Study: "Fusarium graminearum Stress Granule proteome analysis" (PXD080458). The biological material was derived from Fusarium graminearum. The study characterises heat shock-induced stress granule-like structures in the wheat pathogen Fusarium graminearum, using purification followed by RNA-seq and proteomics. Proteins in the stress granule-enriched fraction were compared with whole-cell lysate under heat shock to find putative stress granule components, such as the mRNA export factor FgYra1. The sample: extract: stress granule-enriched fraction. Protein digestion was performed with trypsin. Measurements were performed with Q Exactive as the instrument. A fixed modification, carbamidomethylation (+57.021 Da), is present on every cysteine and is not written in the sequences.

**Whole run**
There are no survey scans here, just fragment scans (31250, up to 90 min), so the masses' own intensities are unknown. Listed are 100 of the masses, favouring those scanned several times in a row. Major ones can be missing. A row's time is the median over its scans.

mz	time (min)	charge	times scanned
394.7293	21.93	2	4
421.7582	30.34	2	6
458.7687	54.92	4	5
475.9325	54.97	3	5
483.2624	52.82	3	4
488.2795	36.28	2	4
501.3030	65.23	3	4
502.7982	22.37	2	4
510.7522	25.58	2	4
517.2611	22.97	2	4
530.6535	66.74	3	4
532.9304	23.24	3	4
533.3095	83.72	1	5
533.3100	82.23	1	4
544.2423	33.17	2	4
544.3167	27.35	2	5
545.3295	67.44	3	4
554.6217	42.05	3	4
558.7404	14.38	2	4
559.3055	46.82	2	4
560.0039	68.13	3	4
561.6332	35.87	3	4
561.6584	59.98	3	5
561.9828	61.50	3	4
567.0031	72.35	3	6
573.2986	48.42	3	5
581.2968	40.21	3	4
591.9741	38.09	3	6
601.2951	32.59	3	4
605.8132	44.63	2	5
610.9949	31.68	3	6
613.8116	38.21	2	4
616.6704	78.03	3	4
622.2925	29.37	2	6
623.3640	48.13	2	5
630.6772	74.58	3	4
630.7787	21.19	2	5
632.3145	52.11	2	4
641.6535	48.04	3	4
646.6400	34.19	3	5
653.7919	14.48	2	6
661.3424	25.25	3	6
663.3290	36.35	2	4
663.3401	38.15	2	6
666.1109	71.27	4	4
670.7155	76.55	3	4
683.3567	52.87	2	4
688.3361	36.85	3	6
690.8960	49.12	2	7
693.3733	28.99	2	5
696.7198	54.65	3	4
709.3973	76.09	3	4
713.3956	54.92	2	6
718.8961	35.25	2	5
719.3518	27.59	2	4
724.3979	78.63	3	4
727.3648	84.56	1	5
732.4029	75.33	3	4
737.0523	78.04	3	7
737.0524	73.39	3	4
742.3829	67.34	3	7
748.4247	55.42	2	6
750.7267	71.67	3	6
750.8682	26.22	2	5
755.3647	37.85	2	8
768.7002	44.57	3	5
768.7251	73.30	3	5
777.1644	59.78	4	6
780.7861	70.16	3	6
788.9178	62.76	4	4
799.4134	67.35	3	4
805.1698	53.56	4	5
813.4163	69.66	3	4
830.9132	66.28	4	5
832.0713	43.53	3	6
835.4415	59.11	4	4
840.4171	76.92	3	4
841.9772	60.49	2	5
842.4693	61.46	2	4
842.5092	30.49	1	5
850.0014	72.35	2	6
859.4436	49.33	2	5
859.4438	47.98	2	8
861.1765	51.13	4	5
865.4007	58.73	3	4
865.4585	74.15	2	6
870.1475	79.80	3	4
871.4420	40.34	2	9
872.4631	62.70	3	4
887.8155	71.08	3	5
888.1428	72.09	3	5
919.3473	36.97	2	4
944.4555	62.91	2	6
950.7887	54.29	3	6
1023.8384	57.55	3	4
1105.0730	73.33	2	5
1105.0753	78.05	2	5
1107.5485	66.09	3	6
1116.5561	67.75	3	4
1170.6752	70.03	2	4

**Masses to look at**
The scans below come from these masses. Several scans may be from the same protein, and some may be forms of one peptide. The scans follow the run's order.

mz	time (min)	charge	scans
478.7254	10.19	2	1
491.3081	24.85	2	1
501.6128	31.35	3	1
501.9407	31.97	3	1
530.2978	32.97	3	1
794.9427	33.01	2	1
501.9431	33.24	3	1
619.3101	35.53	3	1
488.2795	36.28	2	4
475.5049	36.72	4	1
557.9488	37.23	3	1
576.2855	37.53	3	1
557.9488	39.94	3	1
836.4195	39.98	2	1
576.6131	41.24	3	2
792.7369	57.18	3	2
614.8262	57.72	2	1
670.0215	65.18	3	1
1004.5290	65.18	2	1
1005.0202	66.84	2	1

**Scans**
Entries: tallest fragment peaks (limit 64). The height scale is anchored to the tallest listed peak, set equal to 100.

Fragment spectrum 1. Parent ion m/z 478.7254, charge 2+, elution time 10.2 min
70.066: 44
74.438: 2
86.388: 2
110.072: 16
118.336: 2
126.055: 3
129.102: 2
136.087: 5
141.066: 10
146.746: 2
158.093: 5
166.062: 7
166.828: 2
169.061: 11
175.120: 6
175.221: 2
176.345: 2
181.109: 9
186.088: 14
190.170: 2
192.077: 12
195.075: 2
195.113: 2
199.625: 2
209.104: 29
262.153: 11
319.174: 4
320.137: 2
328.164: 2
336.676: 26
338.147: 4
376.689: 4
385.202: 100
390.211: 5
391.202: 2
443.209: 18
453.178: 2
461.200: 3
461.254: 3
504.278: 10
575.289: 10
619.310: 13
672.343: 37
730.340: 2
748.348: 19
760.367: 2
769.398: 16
Fragment matches: {"y1+": 175.120, "y2+": 262.153, "y4+": 504.278, "y5+": 619.310, "y6+": 748.348, "y7++": 443.209, "b2+": 209.104, "b3+": 338.147, "b4+": 453.178, "y1-NH3+": 158.093, "y6-H2O+": 730.340, "b3-H2O+": 320.137, "a2+": 181.109, "immonium H": 110.072}
Candidates, best first:
1) AHEDIESR, high, 99%
Likely co-fragmented peptide: ANPPNAAGSR (2+, m/z 477.74): b2+ 186.088, y3+ 319.174, y4+ 390.211, y6+ 575.289, y7+ 672.343, y8+ 769.398

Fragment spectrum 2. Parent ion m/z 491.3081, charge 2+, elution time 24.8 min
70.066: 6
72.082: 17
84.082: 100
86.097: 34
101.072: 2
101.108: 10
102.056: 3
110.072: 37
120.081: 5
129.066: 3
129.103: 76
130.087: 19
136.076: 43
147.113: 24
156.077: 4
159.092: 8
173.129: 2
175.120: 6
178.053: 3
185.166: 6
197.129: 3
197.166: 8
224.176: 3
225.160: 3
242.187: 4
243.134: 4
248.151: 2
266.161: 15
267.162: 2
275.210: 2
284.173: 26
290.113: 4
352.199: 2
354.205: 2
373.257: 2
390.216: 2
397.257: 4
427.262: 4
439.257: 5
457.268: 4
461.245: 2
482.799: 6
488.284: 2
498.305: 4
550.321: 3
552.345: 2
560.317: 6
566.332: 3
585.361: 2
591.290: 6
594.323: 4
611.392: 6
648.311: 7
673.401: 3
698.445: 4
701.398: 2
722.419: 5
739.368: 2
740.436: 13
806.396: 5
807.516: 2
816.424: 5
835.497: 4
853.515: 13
Fragment matches: {"y1+": 147.113, "y2+": 284.173, "y3+": 397.257, "y4+": 498.305, "y5+": 611.392, "y6+": 740.436, "y7+": 853.515, "y7++": 427.262, "b2+": 242.187, "b5+": 585.361, "b6+": 698.445, "b7+": 835.497, "y1-H2O+": 129.103, "y1-NH3+": 130.087, "y2-H2O+": 266.161, "y6-H2O+": 722.419, "b2-H2O+": 224.176, "b2-NH3+": 225.160, "b3-NH3+": 354.205, "a1+": 101.108, "a7+": 807.516, "parent-NH3++": 482.799, "TIH internal": 352.199, "LELT internal": 457.268, "immonium K-NH3": 84.082, "immonium L/I": 86.097, "immonium E": 102.056, "immonium H": 110.072}
Candidates, best first:
1) KLELTIHK, high, 99%

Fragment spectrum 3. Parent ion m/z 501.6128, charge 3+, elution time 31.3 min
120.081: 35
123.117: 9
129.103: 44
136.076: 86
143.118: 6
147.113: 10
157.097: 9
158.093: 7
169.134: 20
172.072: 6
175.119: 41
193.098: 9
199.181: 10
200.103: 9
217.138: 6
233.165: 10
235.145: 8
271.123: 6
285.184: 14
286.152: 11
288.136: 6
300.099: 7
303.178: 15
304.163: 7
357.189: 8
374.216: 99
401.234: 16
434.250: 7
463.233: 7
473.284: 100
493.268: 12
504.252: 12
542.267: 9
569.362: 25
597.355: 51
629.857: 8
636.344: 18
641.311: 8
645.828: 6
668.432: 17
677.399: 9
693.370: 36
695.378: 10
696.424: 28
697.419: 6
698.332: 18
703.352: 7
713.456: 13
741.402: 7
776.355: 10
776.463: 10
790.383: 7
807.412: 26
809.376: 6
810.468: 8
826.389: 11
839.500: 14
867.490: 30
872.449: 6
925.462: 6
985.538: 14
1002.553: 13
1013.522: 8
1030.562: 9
Fragment matches: {"y1+": 175.119, "y2+": 303.178, "y3+": 374.216, "y4+": 473.284, "y5+": 636.344, "y6+": 693.370, "y7+": 807.412, "y11++": 629.857, "y12++": 695.378, "b3+": 401.234, "b5+": 597.355, "b6+": 696.424, "b7+": 810.468, "b8+": 867.490, "b8++": 434.250, "b9+": 1030.562, "y1-NH3+": 158.093, "y2-NH3+": 286.152, "y3-NH3+": 357.189, "y7-NH3+": 790.383, "b9-NH3+": 1013.522, "a2+": 217.138, "a5+": 569.362, "a6+": 668.432, "a8+": 839.500, "a9+": 1002.553, "NG internal": 172.072, "AQ internal": 200.103, "immonium Y": 136.076}
Candidates, best first:
1) LMRPVVNGYVAQR, high, 99%

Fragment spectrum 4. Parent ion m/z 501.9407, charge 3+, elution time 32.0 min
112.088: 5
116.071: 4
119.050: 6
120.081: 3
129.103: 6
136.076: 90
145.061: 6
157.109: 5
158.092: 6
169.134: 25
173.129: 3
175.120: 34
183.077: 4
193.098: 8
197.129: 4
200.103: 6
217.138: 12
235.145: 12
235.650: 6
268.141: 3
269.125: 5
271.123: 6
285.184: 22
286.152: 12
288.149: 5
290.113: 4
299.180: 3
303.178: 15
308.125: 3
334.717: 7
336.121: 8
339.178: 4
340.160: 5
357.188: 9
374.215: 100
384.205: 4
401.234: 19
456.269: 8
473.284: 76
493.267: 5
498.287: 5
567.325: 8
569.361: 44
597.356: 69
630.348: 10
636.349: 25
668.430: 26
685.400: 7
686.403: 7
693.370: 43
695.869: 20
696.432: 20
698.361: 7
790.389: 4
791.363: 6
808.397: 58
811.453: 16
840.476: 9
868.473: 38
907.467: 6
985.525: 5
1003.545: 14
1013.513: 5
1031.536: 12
Relative to scan 3, the neutral mass is about 0.98 Da heavier. Shared peaks include scan 3's b3+, b5+, y1+, y2+, y3+, y4+, y5+ and y6+. Moved by the same mass, divided by the ion's charge: that scan's b7+ to 811.453, b8+ to 868.473, b9+ to 1031.536, y7+ to 808.397, y11++ to 630.348.
Fragment matches: {"y1+": 175.120, "y2+": 303.178, "y3+": 374.215, "y4+": 473.284, "y5+": 636.349, "y6+": 693.370, "y7+": 808.397, "y8+": 907.467, "y11++": 630.348, "y12++": 695.869, "b3+": 401.234, "b4+": 498.287, "b5+": 597.356, "b5++": 299.180, "b7+": 811.453, "b8+": 868.473, "b9+": 1031.536, "y1-H2O+": 157.109, "y1-NH3+": 158.092, "y2-NH3+": 286.152, "y3-NH3+": 357.188, "y7-NH3+": 791.363, "b3-NH3+": 384.205, "a2+": 217.138, "a5+": 569.361, "a8+": 840.476, "a9+": 1003.545, "PV-CO internal": 169.134, "PV internal": 197.129, "AQ internal": 200.103, "MR internal": 288.149, "N[Deamidated]GY internal": 336.121, "immonium R-NH3": 112.088, "immonium Y": 136.076}
Candidates, best first:
1) LMRPVVN[Deamidated]GYVAQR, high, 99%

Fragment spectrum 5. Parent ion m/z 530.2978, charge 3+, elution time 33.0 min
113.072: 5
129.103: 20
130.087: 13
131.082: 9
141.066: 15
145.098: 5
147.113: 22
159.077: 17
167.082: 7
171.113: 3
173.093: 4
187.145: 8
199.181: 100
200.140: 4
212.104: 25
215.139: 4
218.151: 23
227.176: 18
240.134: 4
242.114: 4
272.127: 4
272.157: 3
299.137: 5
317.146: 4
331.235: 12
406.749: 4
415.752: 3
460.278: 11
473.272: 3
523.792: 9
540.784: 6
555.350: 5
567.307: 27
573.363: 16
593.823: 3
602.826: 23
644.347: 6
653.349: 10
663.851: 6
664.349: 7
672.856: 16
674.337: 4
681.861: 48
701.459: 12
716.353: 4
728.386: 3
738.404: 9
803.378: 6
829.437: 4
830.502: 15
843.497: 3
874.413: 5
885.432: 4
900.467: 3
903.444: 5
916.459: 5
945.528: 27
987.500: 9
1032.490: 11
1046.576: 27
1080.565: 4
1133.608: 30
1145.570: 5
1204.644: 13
Fragment matches: {"y1+": 147.113, "y2+": 218.151, "y3+": 331.235, "y4+": 460.278, "y5+": 573.363, "y6+": 701.459, "y7+": 830.502, "y7++": 415.752, "y8+": 945.528, "y8++": 473.272, "y9+": 1046.576, "y9++": 523.792, "y10+": 1133.608, "y10++": 567.307, "y11+": 1204.644, "y11++": 602.826, "y12++": 653.349, "y13++": 681.861, "y14++": 738.404, "b2+": 227.176, "y1-H2O+": 129.103, "y1-NH3+": 130.087, "y2-H2O+": 200.140, "y5-H2O+": 555.350, "y7-H2O++": 406.749, "y11-H2O++": 593.823, "y12-H2O++": 644.347, "y13-H2O++": 672.856, "a2+": 199.181, "GT-CO internal": 131.082, "GT-H2O internal": 141.066, "TA-CO internal": 145.098, "GT internal": 159.077, "IG internal": 171.113, "TA internal": 173.093, "GTAS internal": 317.146}
Candidates, best first:
1) IIGTASTDEKLELAK, high, 99%

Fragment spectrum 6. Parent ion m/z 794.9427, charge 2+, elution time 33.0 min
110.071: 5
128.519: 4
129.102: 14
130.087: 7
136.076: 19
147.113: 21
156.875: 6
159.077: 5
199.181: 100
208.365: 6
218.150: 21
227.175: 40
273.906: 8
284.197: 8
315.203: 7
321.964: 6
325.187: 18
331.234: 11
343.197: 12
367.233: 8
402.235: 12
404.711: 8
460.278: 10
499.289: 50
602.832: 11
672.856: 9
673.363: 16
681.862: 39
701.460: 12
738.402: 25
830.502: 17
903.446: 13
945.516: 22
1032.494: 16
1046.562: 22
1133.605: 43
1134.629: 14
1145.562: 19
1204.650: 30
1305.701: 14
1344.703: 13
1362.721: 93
The same neutral mass as scan 5, in a different charge state and at about the same time. The peaks in common include scan 5's y7+, y8+, y9+, y10+, y11+, y11++, y13++ and y14++.
Fragment matches: {"y1+": 147.113, "y2+": 218.150, "y3+": 331.234, "y4+": 460.278, "y6+": 701.460, "y7+": 830.502, "y8+": 945.516, "y9+": 1046.562, "y10+": 1133.605, "y11+": 1204.650, "y11++": 602.832, "y12+": 1305.701, "y13+": 1362.721, "y13++": 681.862, "y14++": 738.402, "b2+": 227.175, "b3+": 284.197, "y1-H2O+": 129.102, "y1-NH3+": 130.087, "y13-H2O+": 1344.703, "y13-H2O++": 672.856, "b4-H2O+": 367.233, "a2+": 199.181, "GT internal": 159.077, "IGTA internal": 343.197}
Candidates, best first:
1) IIGTASTDEKLELAK, high, 99%

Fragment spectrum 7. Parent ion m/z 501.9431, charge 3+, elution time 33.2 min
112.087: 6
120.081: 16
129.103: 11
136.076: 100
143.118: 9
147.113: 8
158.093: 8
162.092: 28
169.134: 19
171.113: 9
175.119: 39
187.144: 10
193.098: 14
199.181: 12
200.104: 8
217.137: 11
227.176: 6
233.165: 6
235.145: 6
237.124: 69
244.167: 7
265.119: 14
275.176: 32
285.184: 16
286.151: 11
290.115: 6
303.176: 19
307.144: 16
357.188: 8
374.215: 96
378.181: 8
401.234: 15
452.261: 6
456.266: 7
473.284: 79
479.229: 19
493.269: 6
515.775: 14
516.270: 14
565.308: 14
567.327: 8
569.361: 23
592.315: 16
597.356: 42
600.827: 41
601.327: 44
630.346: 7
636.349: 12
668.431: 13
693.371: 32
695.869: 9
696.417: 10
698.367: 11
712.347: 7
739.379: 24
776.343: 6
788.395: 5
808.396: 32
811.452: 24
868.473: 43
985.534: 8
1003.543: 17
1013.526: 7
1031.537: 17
Same precursor as scan 4. The peaks in common include scan 4's y2+, y3+, y4+, y5+, y6+, y7+, y11++ and y12++.
Fragment matches: {"y1+": 175.119, "y2+": 303.176, "y3+": 374.215, "y4+": 473.284, "y5+": 636.349, "y6+": 693.371, "y7+": 808.396, "y11++": 630.346, "y12++": 695.869, "b3+": 401.234, "b5+": 597.356, "b7+": 811.452, "b8+": 868.473, "b9+": 1031.537, "b9++": 516.270, "b11++": 601.327, "y1-NH3+": 158.093, "y2-NH3+": 286.151, "y3-NH3+": 357.188, "b9-H2O+": 1013.526, "b11-H2O++": 592.315, "a2+": 217.137, "a5+": 569.361, "a9+": 1003.543, "VA-CO internal": 143.118, "VA internal": 171.113, "AQ internal": 200.104, "immonium R-NH3": 112.087, "immonium Y": 136.076}
Candidates, best first:
1) LMRPVVN[Deamidated]GYVAQR, high, 99%

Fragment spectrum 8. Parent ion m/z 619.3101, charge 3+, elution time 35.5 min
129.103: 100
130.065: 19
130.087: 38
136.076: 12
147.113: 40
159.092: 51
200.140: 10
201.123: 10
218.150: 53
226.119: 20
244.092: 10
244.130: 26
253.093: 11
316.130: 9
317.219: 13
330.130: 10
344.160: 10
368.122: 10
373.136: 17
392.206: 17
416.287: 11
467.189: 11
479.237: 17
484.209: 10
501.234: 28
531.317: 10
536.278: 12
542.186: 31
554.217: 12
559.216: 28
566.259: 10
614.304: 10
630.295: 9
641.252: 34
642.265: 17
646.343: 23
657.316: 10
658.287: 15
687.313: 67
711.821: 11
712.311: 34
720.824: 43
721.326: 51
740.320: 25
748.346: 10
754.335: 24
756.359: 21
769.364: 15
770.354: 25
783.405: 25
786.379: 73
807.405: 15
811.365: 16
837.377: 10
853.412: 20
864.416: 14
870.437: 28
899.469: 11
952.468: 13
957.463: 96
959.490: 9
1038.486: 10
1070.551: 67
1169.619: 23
Fragment matches: {"y1+": 147.113, "y2+": 218.150, "y3+": 317.219, "y4+": 416.287, "y5+": 531.317, "y6+": 646.343, "y7+": 783.405, "y7++": 392.206, "y8+": 870.437, "y9+": 957.463, "y9++": 479.237, "y10+": 1070.551, "y11+": 1169.619, "y16++": 864.416, "b2+": 244.130, "b5+": 501.234, "b6+": 687.313, "b6++": 344.160, "b7+": 786.379, "b8+": 899.469, "b13++": 720.824, "b14++": 770.354, "y1-H2O+": 129.103, "y1-NH3+": 130.087, "y2-H2O+": 200.140, "y2-NH3+": 201.123, "y8-NH3+": 853.412, "b2-H2O+": 226.119, "b5-NH3+": 484.209, "b7-NH3+": 769.364, "b13-H2O++": 711.821, "b13-NH3++": 712.311, "N[Deamidated]GA internal": 244.092, "HD internal": 253.093, "EW internal": 316.130, "DDV internal": 330.130, "HDD internal": 368.122, "N[Deamidated]GAE internal": 373.136, "HDDV internal": 467.189, "immonium W": 159.092, "b13++ 13C": 721.326}
Candidates, best first:
1) KN[Deamidated]GAEWVISSHDDVVAK, fairly high, 90%

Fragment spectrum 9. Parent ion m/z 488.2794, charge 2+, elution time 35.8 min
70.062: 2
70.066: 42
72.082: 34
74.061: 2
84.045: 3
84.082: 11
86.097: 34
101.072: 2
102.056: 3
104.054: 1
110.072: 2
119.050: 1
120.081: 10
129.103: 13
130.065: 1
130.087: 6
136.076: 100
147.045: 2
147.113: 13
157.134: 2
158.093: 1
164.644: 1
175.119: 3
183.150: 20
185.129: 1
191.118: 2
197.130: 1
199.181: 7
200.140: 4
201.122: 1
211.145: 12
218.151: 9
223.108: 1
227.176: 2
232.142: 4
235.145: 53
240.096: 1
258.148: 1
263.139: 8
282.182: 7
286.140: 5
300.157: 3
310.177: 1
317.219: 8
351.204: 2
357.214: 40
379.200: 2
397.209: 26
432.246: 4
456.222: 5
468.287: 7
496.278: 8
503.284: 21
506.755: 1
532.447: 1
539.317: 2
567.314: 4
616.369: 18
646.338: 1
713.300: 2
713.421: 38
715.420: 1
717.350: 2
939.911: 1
Fragment matches: {"y1+": 147.113, "y2+": 218.151, "y3+": 317.219, "y4+": 432.246, "y5+": 503.284, "y6+": 616.369, "y7+": 713.421, "y7++": 357.214, "b2+": 263.139, "y1-H2O+": 129.103, "y1-NH3+": 130.087, "y2-H2O+": 200.140, "y2-NH3+": 201.122, "a2+": 235.145, "LA-CO internal": 157.134, "PL-CO internal": 183.150, "LA internal": 185.129, "PL internal": 211.145, "PLA internal": 282.182, "ADV internal": 286.140, "LAD internal": 300.157, "PLAD internal": 397.209, "PLADV internal": 496.278, "PLADVA internal": 567.314, "immonium P": 70.066, "immonium V": 72.082, "immonium K-NH3": 84.082, "immonium L/I": 86.097, "immonium Y": 136.076}
Candidates, best first:
1) VYPLADVAK, high, 99%

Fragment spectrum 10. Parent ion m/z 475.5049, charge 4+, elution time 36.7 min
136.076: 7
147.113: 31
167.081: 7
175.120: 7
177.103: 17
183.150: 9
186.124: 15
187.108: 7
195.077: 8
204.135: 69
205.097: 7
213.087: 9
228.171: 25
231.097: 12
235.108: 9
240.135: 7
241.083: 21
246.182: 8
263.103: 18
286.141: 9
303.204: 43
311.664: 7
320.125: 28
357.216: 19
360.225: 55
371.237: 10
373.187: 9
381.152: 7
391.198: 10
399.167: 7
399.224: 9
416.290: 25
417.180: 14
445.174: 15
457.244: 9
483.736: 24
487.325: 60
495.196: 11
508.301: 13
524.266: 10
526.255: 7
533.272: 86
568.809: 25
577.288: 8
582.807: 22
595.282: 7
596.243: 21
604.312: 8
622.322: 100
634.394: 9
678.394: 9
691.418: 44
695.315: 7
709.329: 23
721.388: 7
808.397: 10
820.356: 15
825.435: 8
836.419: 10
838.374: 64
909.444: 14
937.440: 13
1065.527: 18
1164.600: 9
Fragment matches: {"y1+": 147.113, "y2+": 204.135, "y3+": 303.204, "y4+": 360.225, "y6+": 622.322, "y6++": 311.664, "y17++": 836.419, "b2+": 228.171, "b3+": 357.216, "b11+": 1065.527, "b11++": 533.272, "b12+": 1164.600, "b12++": 582.807, "y2-H2O+": 186.124, "y2-NH3+": 187.108, "y5-H2O+": 457.244, "y6-H2O+": 604.312, "b11-H2O++": 524.266, "FD-CO internal": 235.108, "FD internal": 263.103, "ADV internal": 286.141, "FDG internal": 320.125, "HGAD internal": 381.152, "ADVI internal": 399.224}
Candidates, best first:
1) VKEITGGHGADVIFDGVGK, high, 99%

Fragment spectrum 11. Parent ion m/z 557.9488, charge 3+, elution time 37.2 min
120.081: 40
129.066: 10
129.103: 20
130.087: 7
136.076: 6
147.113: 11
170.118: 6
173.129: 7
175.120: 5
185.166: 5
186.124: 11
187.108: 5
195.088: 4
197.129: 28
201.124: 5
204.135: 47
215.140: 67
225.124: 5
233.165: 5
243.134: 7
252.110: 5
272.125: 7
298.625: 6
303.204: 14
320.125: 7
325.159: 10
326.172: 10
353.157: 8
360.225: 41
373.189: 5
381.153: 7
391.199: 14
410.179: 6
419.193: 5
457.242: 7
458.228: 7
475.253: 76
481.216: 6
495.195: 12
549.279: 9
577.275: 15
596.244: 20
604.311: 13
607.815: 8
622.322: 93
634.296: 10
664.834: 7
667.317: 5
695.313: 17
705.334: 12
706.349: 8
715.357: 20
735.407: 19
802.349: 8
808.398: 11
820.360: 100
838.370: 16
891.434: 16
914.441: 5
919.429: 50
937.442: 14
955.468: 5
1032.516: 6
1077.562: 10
Compared with scan 10, the neutral mass is about 227.17 Da lighter. Shared peaks include scan 10's y1+, y2+, y3+, y4+ and y6+. Moved by the same mass: scan 10's b11+ to 838.370 (b9+ here), b12+ to 937.442 (b10+ here).
Fragment matches: {"y1+": 147.113, "y2+": 204.135, "y3+": 303.204, "y4+": 360.225, "y5+": 475.253, "y6+": 622.322, "y7+": 735.407, "y11+": 1077.562, "y12++": 607.815, "y14++": 664.834, "y15++": 715.357, "b2+": 243.134, "b5+": 458.228, "b9+": 838.370, "b10+": 937.442, "y1-H2O+": 129.103, "y1-NH3+": 130.087, "y2-H2O+": 186.124, "y2-NH3+": 187.108, "y5-H2O+": 457.242, "y6-H2O+": 604.311, "y15-H2O++": 706.349, "b2-H2O+": 225.124, "b3-H2O+": 326.172, "b6-H2O+": 577.275, "b7-H2O+": 634.296, "b8-H2O+": 705.334, "b9-H2O+": 820.360, "b10-H2O+": 919.429, "b11-H2O+": 1032.516, "a2+": 215.140, "GA internal": 129.066, "GH internal": 195.088, "GGH internal": 252.110, "DGV internal": 272.125, "FDG internal": 320.125, "TGGH internal": 353.157, "HGAD internal": 381.153, "FDGV internal": 419.193, "immonium F": 120.081}
Candidates, best first:
1) EITGGHGADVIFDGVGK, high, 99%

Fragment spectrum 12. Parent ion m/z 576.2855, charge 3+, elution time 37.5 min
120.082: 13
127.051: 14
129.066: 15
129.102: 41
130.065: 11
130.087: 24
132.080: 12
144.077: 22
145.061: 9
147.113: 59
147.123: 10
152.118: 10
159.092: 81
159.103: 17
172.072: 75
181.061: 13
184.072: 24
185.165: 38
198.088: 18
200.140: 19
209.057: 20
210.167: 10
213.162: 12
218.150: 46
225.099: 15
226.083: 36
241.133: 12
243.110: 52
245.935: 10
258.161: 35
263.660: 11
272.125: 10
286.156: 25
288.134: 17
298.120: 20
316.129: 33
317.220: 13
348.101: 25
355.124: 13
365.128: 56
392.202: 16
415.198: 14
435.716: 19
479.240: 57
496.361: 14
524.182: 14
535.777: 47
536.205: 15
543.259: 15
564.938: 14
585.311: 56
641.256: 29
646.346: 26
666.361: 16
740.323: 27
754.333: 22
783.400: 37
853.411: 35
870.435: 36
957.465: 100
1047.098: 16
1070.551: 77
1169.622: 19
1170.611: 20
Compared with scan 8, the neutral mass is about 129.07 Da lighter. Recurring here: that scan's y6+, y7+, y7++, y8+, y9+, y9++, y10+ and y11+.
Fragment matches: {"y1+": 147.113, "y2+": 218.150, "y3+": 317.220, "y6+": 646.346, "y7+": 783.400, "y7++": 392.202, "y8+": 870.435, "y8++": 435.716, "y9+": 957.465, "y9++": 479.240, "y10+": 1070.551, "y10++": 535.777, "y11+": 1169.622, "y11++": 585.311, "b2+": 172.072, "b3+": 243.110, "y1-H2O+": 129.102, "y1-NH3+": 130.087, "y2-H2O+": 200.140, "y8-NH3+": 853.411, "b3-H2O+": 225.099, "b3-NH3+": 226.083, "b4-NH3+": 355.124, "a2+": 144.077, "GA internal": 129.066, "VI-CO internal": 185.165, "VI internal": 213.162, "WV-CO internal": 258.161, "WV internal": 286.156, "EW-CO internal": 288.134, "EW-H2O internal": 298.120, "EW internal": 316.129, "EWV internal": 415.198, "immonium W": 159.092}
Candidates, best first:
1) NGAEWVISSHDDVVAK, high, 99%

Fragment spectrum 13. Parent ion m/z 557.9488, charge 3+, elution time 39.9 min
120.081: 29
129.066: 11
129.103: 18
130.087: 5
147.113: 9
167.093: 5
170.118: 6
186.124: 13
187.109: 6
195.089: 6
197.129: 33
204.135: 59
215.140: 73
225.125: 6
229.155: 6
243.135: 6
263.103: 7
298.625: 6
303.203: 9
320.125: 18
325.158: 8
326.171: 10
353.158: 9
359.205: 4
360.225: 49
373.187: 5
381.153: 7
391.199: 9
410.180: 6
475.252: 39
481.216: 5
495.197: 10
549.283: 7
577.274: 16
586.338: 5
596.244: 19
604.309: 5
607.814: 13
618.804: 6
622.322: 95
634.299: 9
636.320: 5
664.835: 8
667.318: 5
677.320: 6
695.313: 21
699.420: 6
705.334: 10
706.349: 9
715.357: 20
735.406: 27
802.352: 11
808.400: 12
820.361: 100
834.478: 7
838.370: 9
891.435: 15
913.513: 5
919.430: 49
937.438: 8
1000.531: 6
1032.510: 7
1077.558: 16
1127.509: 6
The same precursor as scan 11, but 3 min later. The peaks in common include scan 11's y4+, y5+, y6+, y7+, y11+, y12++, y14++ and y15++.
Fragment matches: {"y1+": 147.113, "y2+": 204.135, "y3+": 303.203, "y4+": 360.225, "y5+": 475.252, "y6+": 622.322, "y7+": 735.406, "y8+": 834.478, "y11+": 1077.558, "y12++": 607.814, "y13++": 636.320, "y14++": 664.835, "y15++": 715.357, "b2+": 243.135, "b9+": 838.370, "b10+": 937.438, "y1-H2O+": 129.103, "y1-NH3+": 130.087, "y2-H2O+": 186.124, "y2-NH3+": 187.109, "y6-H2O+": 604.309, "y7-H2O++": 359.205, "y15-H2O++": 706.349, "b2-H2O+": 225.125, "b3-H2O+": 326.171, "b6-H2O+": 577.274, "b7-H2O+": 634.299, "b8-H2O+": 705.334, "b9-H2O+": 820.361, "b10-H2O+": 919.430, "b11-H2O+": 1032.510, "a2+": 215.140, "GA internal": 129.066, "GH-CO internal": 167.093, "GH internal": 195.089, "FD internal": 263.103, "FDG internal": 320.125, "TGGH internal": 353.158, "HGAD internal": 381.153, "immonium F": 120.081}
Candidates, best first:
1) EITGGHGADVIFDGVGK, high, 99%

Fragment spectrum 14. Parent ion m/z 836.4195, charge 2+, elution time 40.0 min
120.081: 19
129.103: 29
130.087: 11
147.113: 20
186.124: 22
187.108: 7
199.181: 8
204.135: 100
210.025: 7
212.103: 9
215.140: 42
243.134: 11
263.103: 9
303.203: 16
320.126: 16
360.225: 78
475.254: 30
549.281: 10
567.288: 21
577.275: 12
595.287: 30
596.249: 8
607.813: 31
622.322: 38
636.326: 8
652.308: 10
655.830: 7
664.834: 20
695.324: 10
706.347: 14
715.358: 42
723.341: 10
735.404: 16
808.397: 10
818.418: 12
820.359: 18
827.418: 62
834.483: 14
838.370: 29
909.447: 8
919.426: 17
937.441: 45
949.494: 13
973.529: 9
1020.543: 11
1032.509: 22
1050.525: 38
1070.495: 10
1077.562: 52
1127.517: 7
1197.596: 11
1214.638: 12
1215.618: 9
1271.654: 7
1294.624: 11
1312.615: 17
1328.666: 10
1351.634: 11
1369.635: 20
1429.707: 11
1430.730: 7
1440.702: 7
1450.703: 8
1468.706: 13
Same neutral mass as scan 11, in a different charge state, but 3 min later. Shared peaks include scan 11's y4+, y5+, y6+, y7+, y11+, y12++, y14++ and y15++.
Fragment matches: {"y1+": 147.113, "y2+": 204.135, "y3+": 303.203, "y4+": 360.225, "y5+": 475.254, "y6+": 622.322, "y7+": 735.404, "y8+": 834.483, "y9+": 949.494, "y10+": 1020.543, "y11+": 1077.562, "y12++": 607.813, "y13+": 1271.654, "y13++": 636.326, "y14+": 1328.666, "y14++": 664.834, "y15+": 1429.707, "y15++": 715.358, "b2+": 243.134, "b6+": 595.287, "b7+": 652.308, "b8+": 723.341, "b9+": 838.370, "b10+": 937.441, "b11+": 1050.525, "b12+": 1197.596, "b13+": 1312.615, "b14+": 1369.635, "b15+": 1468.706, "y1-H2O+": 129.103, "y1-NH3+": 130.087, "y2-H2O+": 186.124, "y2-NH3+": 187.108, "y14-H2O++": 655.830, "y15-H2O++": 706.347, "b6-H2O+": 577.275, "b9-H2O+": 820.359, "b10-H2O+": 919.426, "b11-H2O+": 1032.509, "b13-H2O+": 1294.624, "b14-H2O+": 1351.634, "b15-H2O+": 1450.703, "a2+": 215.140, "a6+": 567.288, "a10+": 909.447, "parent-H2O++": 827.418, "FD internal": 263.103, "FDG internal": 320.126, "immonium F": 120.081}
Candidates, best first:
1) EITGGHGADVIFDGVGK, high, 99%

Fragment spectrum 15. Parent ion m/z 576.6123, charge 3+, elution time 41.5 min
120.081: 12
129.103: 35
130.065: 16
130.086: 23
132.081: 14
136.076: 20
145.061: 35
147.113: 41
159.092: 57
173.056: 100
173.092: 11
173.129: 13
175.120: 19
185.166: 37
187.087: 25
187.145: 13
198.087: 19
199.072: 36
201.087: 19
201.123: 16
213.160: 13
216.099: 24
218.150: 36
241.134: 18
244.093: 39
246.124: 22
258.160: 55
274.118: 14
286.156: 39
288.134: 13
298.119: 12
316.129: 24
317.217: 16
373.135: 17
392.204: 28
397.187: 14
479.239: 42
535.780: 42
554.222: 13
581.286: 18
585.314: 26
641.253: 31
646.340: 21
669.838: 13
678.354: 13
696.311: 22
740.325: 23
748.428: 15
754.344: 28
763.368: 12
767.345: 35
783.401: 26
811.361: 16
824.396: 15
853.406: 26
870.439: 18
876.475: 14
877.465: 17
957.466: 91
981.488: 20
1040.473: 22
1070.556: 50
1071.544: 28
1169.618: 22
Relative to scan 12, the neutral mass is about 0.98 Da heavier. The peaks in common include scan 12's y7++, y8+, y9+, y9++, y10+, y10++, y11+ and y11++. Shifted by that mass: that scan's b2+ to 173.056, b3+ to 244.093.
Fragment matches: {"y1+": 147.113, "y2+": 218.150, "y3+": 317.217, "y6+": 646.340, "y7+": 783.401, "y7++": 392.204, "y8+": 870.439, "y9+": 957.466, "y9++": 479.239, "y10+": 1070.556, "y10++": 535.780, "y11+": 1169.618, "y11++": 585.314, "y12++": 678.354, "b2+": 173.056, "b3+": 244.093, "b4+": 373.135, "y1-H2O+": 129.103, "y1-NH3+": 130.086, "y2-NH3+": 201.123, "y8-NH3+": 853.406, "y12-NH3++": 669.838, "b6-NH3+": 641.253, "b7-NH3+": 754.344, "a2+": 145.061, "a3+": 216.099, "AE-CO internal": 173.092, "VI-CO internal": 185.166, "AE internal": 201.087, "VI internal": 213.160, "WV-CO internal": 258.160, "WV internal": 286.156, "EW-CO internal": 288.134, "EW-H2O internal": 298.119, "EW internal": 316.129, "immonium W": 159.092}
Candidates, best first:
1) N[Deamidated]GAEWVISSHDDVVAK, fairly high, 95%

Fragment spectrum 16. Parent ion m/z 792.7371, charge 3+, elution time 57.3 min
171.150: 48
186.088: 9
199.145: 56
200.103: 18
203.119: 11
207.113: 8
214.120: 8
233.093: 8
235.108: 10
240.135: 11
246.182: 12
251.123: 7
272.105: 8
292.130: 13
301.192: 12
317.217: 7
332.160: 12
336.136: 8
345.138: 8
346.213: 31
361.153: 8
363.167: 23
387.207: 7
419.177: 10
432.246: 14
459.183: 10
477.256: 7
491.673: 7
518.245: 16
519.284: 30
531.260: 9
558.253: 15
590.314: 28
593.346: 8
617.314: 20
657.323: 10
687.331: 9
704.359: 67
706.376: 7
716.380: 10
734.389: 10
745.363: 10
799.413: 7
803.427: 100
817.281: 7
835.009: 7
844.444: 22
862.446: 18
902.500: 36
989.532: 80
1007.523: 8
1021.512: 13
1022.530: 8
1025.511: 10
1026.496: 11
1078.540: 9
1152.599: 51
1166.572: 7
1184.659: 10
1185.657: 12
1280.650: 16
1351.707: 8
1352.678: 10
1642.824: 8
Fragment matches: {"y2+": 246.182, "y3+": 317.217, "y4+": 432.246, "y5+": 519.284, "y6+": 590.314, "y7+": 704.359, "y8+": 803.427, "y9+": 902.500, "y10+": 989.532, "y11+": 1152.599, "y12+": 1280.650, "y13+": 1351.707, "y16+": 1642.824, "b2+": 199.145, "b3+": 346.213, "b4+": 477.256, "b7+": 734.389, "b9+": 862.446, "b10+": 1025.511, "y7-NH3+": 687.331, "b6-H2O+": 617.314, "b7-H2O+": 716.380, "b9-H2O+": 844.444, "b11-H2O+": 1078.540, "a2+": 171.150, "NA internal": 186.088, "AQ internal": 200.103, "AY-CO internal": 207.113, "VN internal": 214.120, "AY internal": 235.108, "QY internal": 292.130, "FMG internal": 336.136, "ASDA internal": 345.138, "YAQ internal": 363.167}
Candidates, best first:
1) VVFMGTVGAYAQYSVVNASDAVK, high, 99%

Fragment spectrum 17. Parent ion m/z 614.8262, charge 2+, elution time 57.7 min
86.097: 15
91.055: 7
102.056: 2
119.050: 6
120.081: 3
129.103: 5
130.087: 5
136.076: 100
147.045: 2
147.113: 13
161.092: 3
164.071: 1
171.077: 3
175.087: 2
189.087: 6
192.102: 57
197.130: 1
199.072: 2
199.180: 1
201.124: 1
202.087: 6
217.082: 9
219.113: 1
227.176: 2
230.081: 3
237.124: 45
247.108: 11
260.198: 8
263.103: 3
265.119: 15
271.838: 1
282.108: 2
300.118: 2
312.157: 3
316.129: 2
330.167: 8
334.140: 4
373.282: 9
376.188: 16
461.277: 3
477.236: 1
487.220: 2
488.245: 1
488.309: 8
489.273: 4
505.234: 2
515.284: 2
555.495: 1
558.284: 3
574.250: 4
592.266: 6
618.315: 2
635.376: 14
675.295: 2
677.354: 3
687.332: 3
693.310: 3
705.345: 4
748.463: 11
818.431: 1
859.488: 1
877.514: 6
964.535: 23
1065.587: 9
Fragment matches: {"y1+": 147.113, "y2+": 260.198, "y3+": 373.282, "y4+": 488.309, "y5+": 635.376, "y6+": 748.463, "y7+": 877.514, "y8+": 964.535, "y9+": 1065.587, "b2+": 265.119, "y1-H2O+": 129.103, "y1-NH3+": 130.087, "y7-H2O+": 859.488, "b2-H2O+": 247.108, "b3-H2O+": 334.140, "a2+": 237.124, "TS-CO internal": 161.092, "TS-H2O internal": 171.077, "TS internal": 189.087, "SE-H2O internal": 199.072, "LI-CO internal": 199.180, "SE internal": 217.082, "LI internal": 227.176, "FD internal": 263.103, "SEL-H2O internal": 312.157, "SEL internal": 330.167, "LFD internal": 376.188, "SELF internal": 477.236, "LFDL internal": 489.273, "ELFD internal": 505.234, "immonium L/I": 86.097, "immonium E": 102.056, "immonium F": 120.081, "immonium Y": 136.076}
Candidates, best first:
1) YTSELFDLIK, high, 99%

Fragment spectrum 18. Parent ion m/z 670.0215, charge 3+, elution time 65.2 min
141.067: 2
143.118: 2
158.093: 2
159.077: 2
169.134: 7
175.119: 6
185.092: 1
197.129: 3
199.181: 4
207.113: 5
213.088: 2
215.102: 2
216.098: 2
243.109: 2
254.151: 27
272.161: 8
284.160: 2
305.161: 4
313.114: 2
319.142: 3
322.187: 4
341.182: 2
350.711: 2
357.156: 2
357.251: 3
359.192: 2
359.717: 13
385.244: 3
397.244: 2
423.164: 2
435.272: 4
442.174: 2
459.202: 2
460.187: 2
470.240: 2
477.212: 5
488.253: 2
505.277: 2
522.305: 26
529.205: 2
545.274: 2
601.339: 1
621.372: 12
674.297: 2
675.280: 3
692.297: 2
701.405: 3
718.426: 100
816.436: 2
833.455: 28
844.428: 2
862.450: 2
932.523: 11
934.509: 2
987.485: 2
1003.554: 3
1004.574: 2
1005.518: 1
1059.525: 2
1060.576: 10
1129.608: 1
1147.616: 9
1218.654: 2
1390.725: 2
Fragment matches: {"y1+": 175.119, "y2+": 322.187, "y3+": 435.272, "y4+": 522.305, "y5+": 621.372, "y6+": 718.426, "y6++": 359.717, "y7+": 833.455, "y8+": 932.523, "y9+": 1003.554, "y10+": 1060.576, "y11+": 1147.616, "y12+": 1218.654, "b2+": 159.077, "b3+": 272.161, "b4+": 385.244, "y1-NH3+": 158.093, "y2-NH3+": 305.161, "y4-NH3+": 505.277, "y6-NH3+": 701.405, "y6-H2O++": 350.711, "y7-NH3+": 816.436, "y11-H2O+": 1129.608, "b2-H2O+": 141.067, "b3-H2O+": 254.151, "b6-H2O+": 601.339, "b9-NH3+": 844.428, "b11-H2O+": 987.485, "b12-NH3+": 1059.525, "a4+": 357.251, "PV-CO internal": 169.134, "DP-CO internal": 185.092, "PV internal": 197.129, "DP internal": 213.088, "VD internal": 215.102, "ASG internal": 216.098, "GNA internal": 243.109, "PVS internal": 284.160, "FGN internal": 319.142, "PVSL internal": 397.244}
Candidates, best first:
1) GTLISFGNASGAVDPVSLFR, high, 99%

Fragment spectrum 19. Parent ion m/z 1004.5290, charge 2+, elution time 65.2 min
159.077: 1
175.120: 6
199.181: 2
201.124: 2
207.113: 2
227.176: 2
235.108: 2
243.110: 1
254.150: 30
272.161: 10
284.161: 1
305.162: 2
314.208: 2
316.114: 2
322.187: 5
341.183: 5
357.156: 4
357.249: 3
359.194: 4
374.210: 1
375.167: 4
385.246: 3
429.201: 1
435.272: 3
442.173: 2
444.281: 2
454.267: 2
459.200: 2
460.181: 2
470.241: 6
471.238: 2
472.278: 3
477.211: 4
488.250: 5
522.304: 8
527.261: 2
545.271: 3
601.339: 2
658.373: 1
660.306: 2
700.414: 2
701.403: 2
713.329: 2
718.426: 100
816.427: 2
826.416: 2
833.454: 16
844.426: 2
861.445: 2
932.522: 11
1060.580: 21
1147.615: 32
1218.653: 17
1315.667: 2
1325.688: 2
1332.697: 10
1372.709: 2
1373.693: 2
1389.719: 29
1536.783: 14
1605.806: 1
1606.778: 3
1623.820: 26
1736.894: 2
The same neutral mass as scan 18, in a different charge state and at about the same time. The peaks in common include scan 18's y3+, y4+, y6+, y7+, y8+, y10+, y11+ and y12+.
Fragment matches: {"y1+": 175.120, "y2+": 322.187, "y3+": 435.272, "y4+": 522.304, "y6+": 718.426, "y7+": 833.454, "y8+": 932.522, "y10+": 1060.580, "y11+": 1147.615, "y12+": 1218.653, "y13+": 1332.697, "y14+": 1389.719, "y15+": 1536.783, "y16+": 1623.820, "y17+": 1736.894, "b2+": 159.077, "b3+": 272.161, "b4+": 385.246, "b5+": 472.278, "b9+": 861.445, "y2-NH3+": 305.162, "y6-H2O+": 700.414, "y6-NH3+": 701.403, "y7-NH3+": 816.427, "y13-NH3+": 1315.667, "y16-H2O+": 1605.806, "y16-NH3+": 1606.778, "b3-H2O+": 254.150, "b5-H2O+": 454.267, "b6-H2O+": 601.339, "b9-NH3+": 844.426, "a4+": 357.249, "a5+": 444.281, "LI-CO internal": 199.181, "IS internal": 201.124, "SF-CO internal": 207.113, "LI internal": 227.176, "SF internal": 235.108, "GNA internal": 243.110, "PVS internal": 284.161, "LIS internal": 314.208}
Candidates, best first:
1) GTLISFGNASGAVDPVSLFR, high, 99%

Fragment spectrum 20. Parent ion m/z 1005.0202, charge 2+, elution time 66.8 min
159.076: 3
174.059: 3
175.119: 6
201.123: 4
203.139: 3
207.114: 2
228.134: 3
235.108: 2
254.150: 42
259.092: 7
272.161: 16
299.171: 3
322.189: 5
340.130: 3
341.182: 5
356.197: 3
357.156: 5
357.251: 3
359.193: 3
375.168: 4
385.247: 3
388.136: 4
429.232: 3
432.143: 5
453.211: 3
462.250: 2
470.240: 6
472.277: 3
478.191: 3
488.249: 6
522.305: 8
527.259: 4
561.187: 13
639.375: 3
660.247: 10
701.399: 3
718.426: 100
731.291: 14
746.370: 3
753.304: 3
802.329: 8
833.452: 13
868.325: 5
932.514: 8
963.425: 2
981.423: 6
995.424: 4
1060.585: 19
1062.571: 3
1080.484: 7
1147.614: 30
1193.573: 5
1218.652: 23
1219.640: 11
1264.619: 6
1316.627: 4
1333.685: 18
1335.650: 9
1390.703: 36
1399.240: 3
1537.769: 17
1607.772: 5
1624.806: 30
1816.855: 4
Compared with scan 19, this peptide measures about 0.98 Da heavier. The peaks in common include scan 19's y2+, y4+, y6+, y7+, y8+, y10+, y11+ and y12+. Moved by the same mass: that scan's y13+ to 1333.685, y14+ to 1390.703, y15+ to 1537.769, y16+ to 1624.806.
Fragment matches: {"y1+": 175.119, "y2+": 322.189, "y4+": 522.305, "y6+": 718.426, "y7+": 833.452, "y8+": 932.514, "y10+": 1060.585, "y11+": 1147.614, "y12+": 1218.652, "y13+": 1333.685, "y14+": 1390.703, "y15+": 1537.769, "y16+": 1624.806, "b2+": 159.076, "b3+": 272.161, "b4+": 385.247, "b5+": 472.277, "y6-NH3+": 701.399, "y16-NH3+": 1607.772, "b3-H2O+": 254.150, "a4+": 357.251, "IS internal": 201.123, "SF-CO internal": 207.114, "GAV internal": 228.134, "SF internal": 235.108}
Candidates, best first:
1) GTLISFGN[Deamidated]ASGAVDPVSLFR, high, 99%

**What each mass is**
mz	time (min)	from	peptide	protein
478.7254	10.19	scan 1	AHEDIESR	Probable quinone oxidoreductase (A0A9N8RCP6)
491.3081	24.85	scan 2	KLELTIHK	Probable quinone oxidoreductase (A0A9N8RCP6)
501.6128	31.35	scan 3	LMRPVVNGYVAQR	Probable quinone oxidoreductase (A0A9N8RCP6)
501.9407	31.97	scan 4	LMRPVVN[Deamidated]GYVAQR	Probable quinone oxidoreductase (A0A9N8RCP6)
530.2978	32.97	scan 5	IIGTASTDEKLELAK	Probable quinone oxidoreductase (A0A9N8RCP6)
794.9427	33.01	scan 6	IIGTASTDEKLELAK	Probable quinone oxidoreductase (A0A9N8RCP6)
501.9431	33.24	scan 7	LMRPVVN[Deamidated]GYVAQR	Probable quinone oxidoreductase (A0A9N8RCP6)
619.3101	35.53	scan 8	KN[Deamidated]GAEWVISSHDDVVAK	Probable quinone oxidoreductase (A0A9N8RCP6)
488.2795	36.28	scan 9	VYPLADVAK	Probable quinone oxidoreductase (A0A9N8RCP6)
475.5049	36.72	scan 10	VKEITGGHGADVIFDGVGK	Probable quinone oxidoreductase (A0A9N8RCP6)
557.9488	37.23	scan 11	EITGGHGADVIFDGVGK	Probable quinone oxidoreductase (A0A9N8RCP6)
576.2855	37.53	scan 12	NGAEWVISSHDDVVAK	Probable quinone oxidoreductase (A0A9N8RCP6)
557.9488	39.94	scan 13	EITGGHGADVIFDGVGK	Probable quinone oxidoreductase (A0A9N8RCP6)
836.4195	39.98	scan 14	EITGGHGADVIFDGVGK	Probable quinone oxidoreductase (A0A9N8RCP6)
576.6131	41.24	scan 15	N[Deamidated]GAEWVISSHDDVVAK	Probable quinone oxidoreductase (A0A9N8RCP6)
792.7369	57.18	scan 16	VVFMGTVGAYAQYSVVNASDAVK	Probable quinone oxidoreductase (A0A9N8RCP6)
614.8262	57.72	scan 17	YTSELFDLIK	Probable quinone oxidoreductase (A0A9N8RCP6)
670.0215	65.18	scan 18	GTLISFGNASGAVDPVSLFR	Probable quinone oxidoreductase (A0A9N8RCP6)
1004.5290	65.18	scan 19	GTLISFGNASGAVDPVSLFR	Probable quinone oxidoreductase (A0A9N8RCP6)
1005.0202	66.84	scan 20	GTLISFGN[Deamidated]ASGAVDPVSLFR	Probable quinone oxidoreductase (A0A9N8RCP6)

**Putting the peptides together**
- Scans 1, 2, 3, 4, 5, 6, 7, 8, 9, 10, 11, 12, 13, 14, 15, 16, 17, 18, 19 and 20: 12 peptides of Probable quinone oxidoreductase (MDCFG202_LOCUS232355, A0A9N8RCP6, Gibberella zeae). These scans cover residues 130-152, 212-262, 276-295, 303-315, 321-330 and 333-357 of its 368 residues.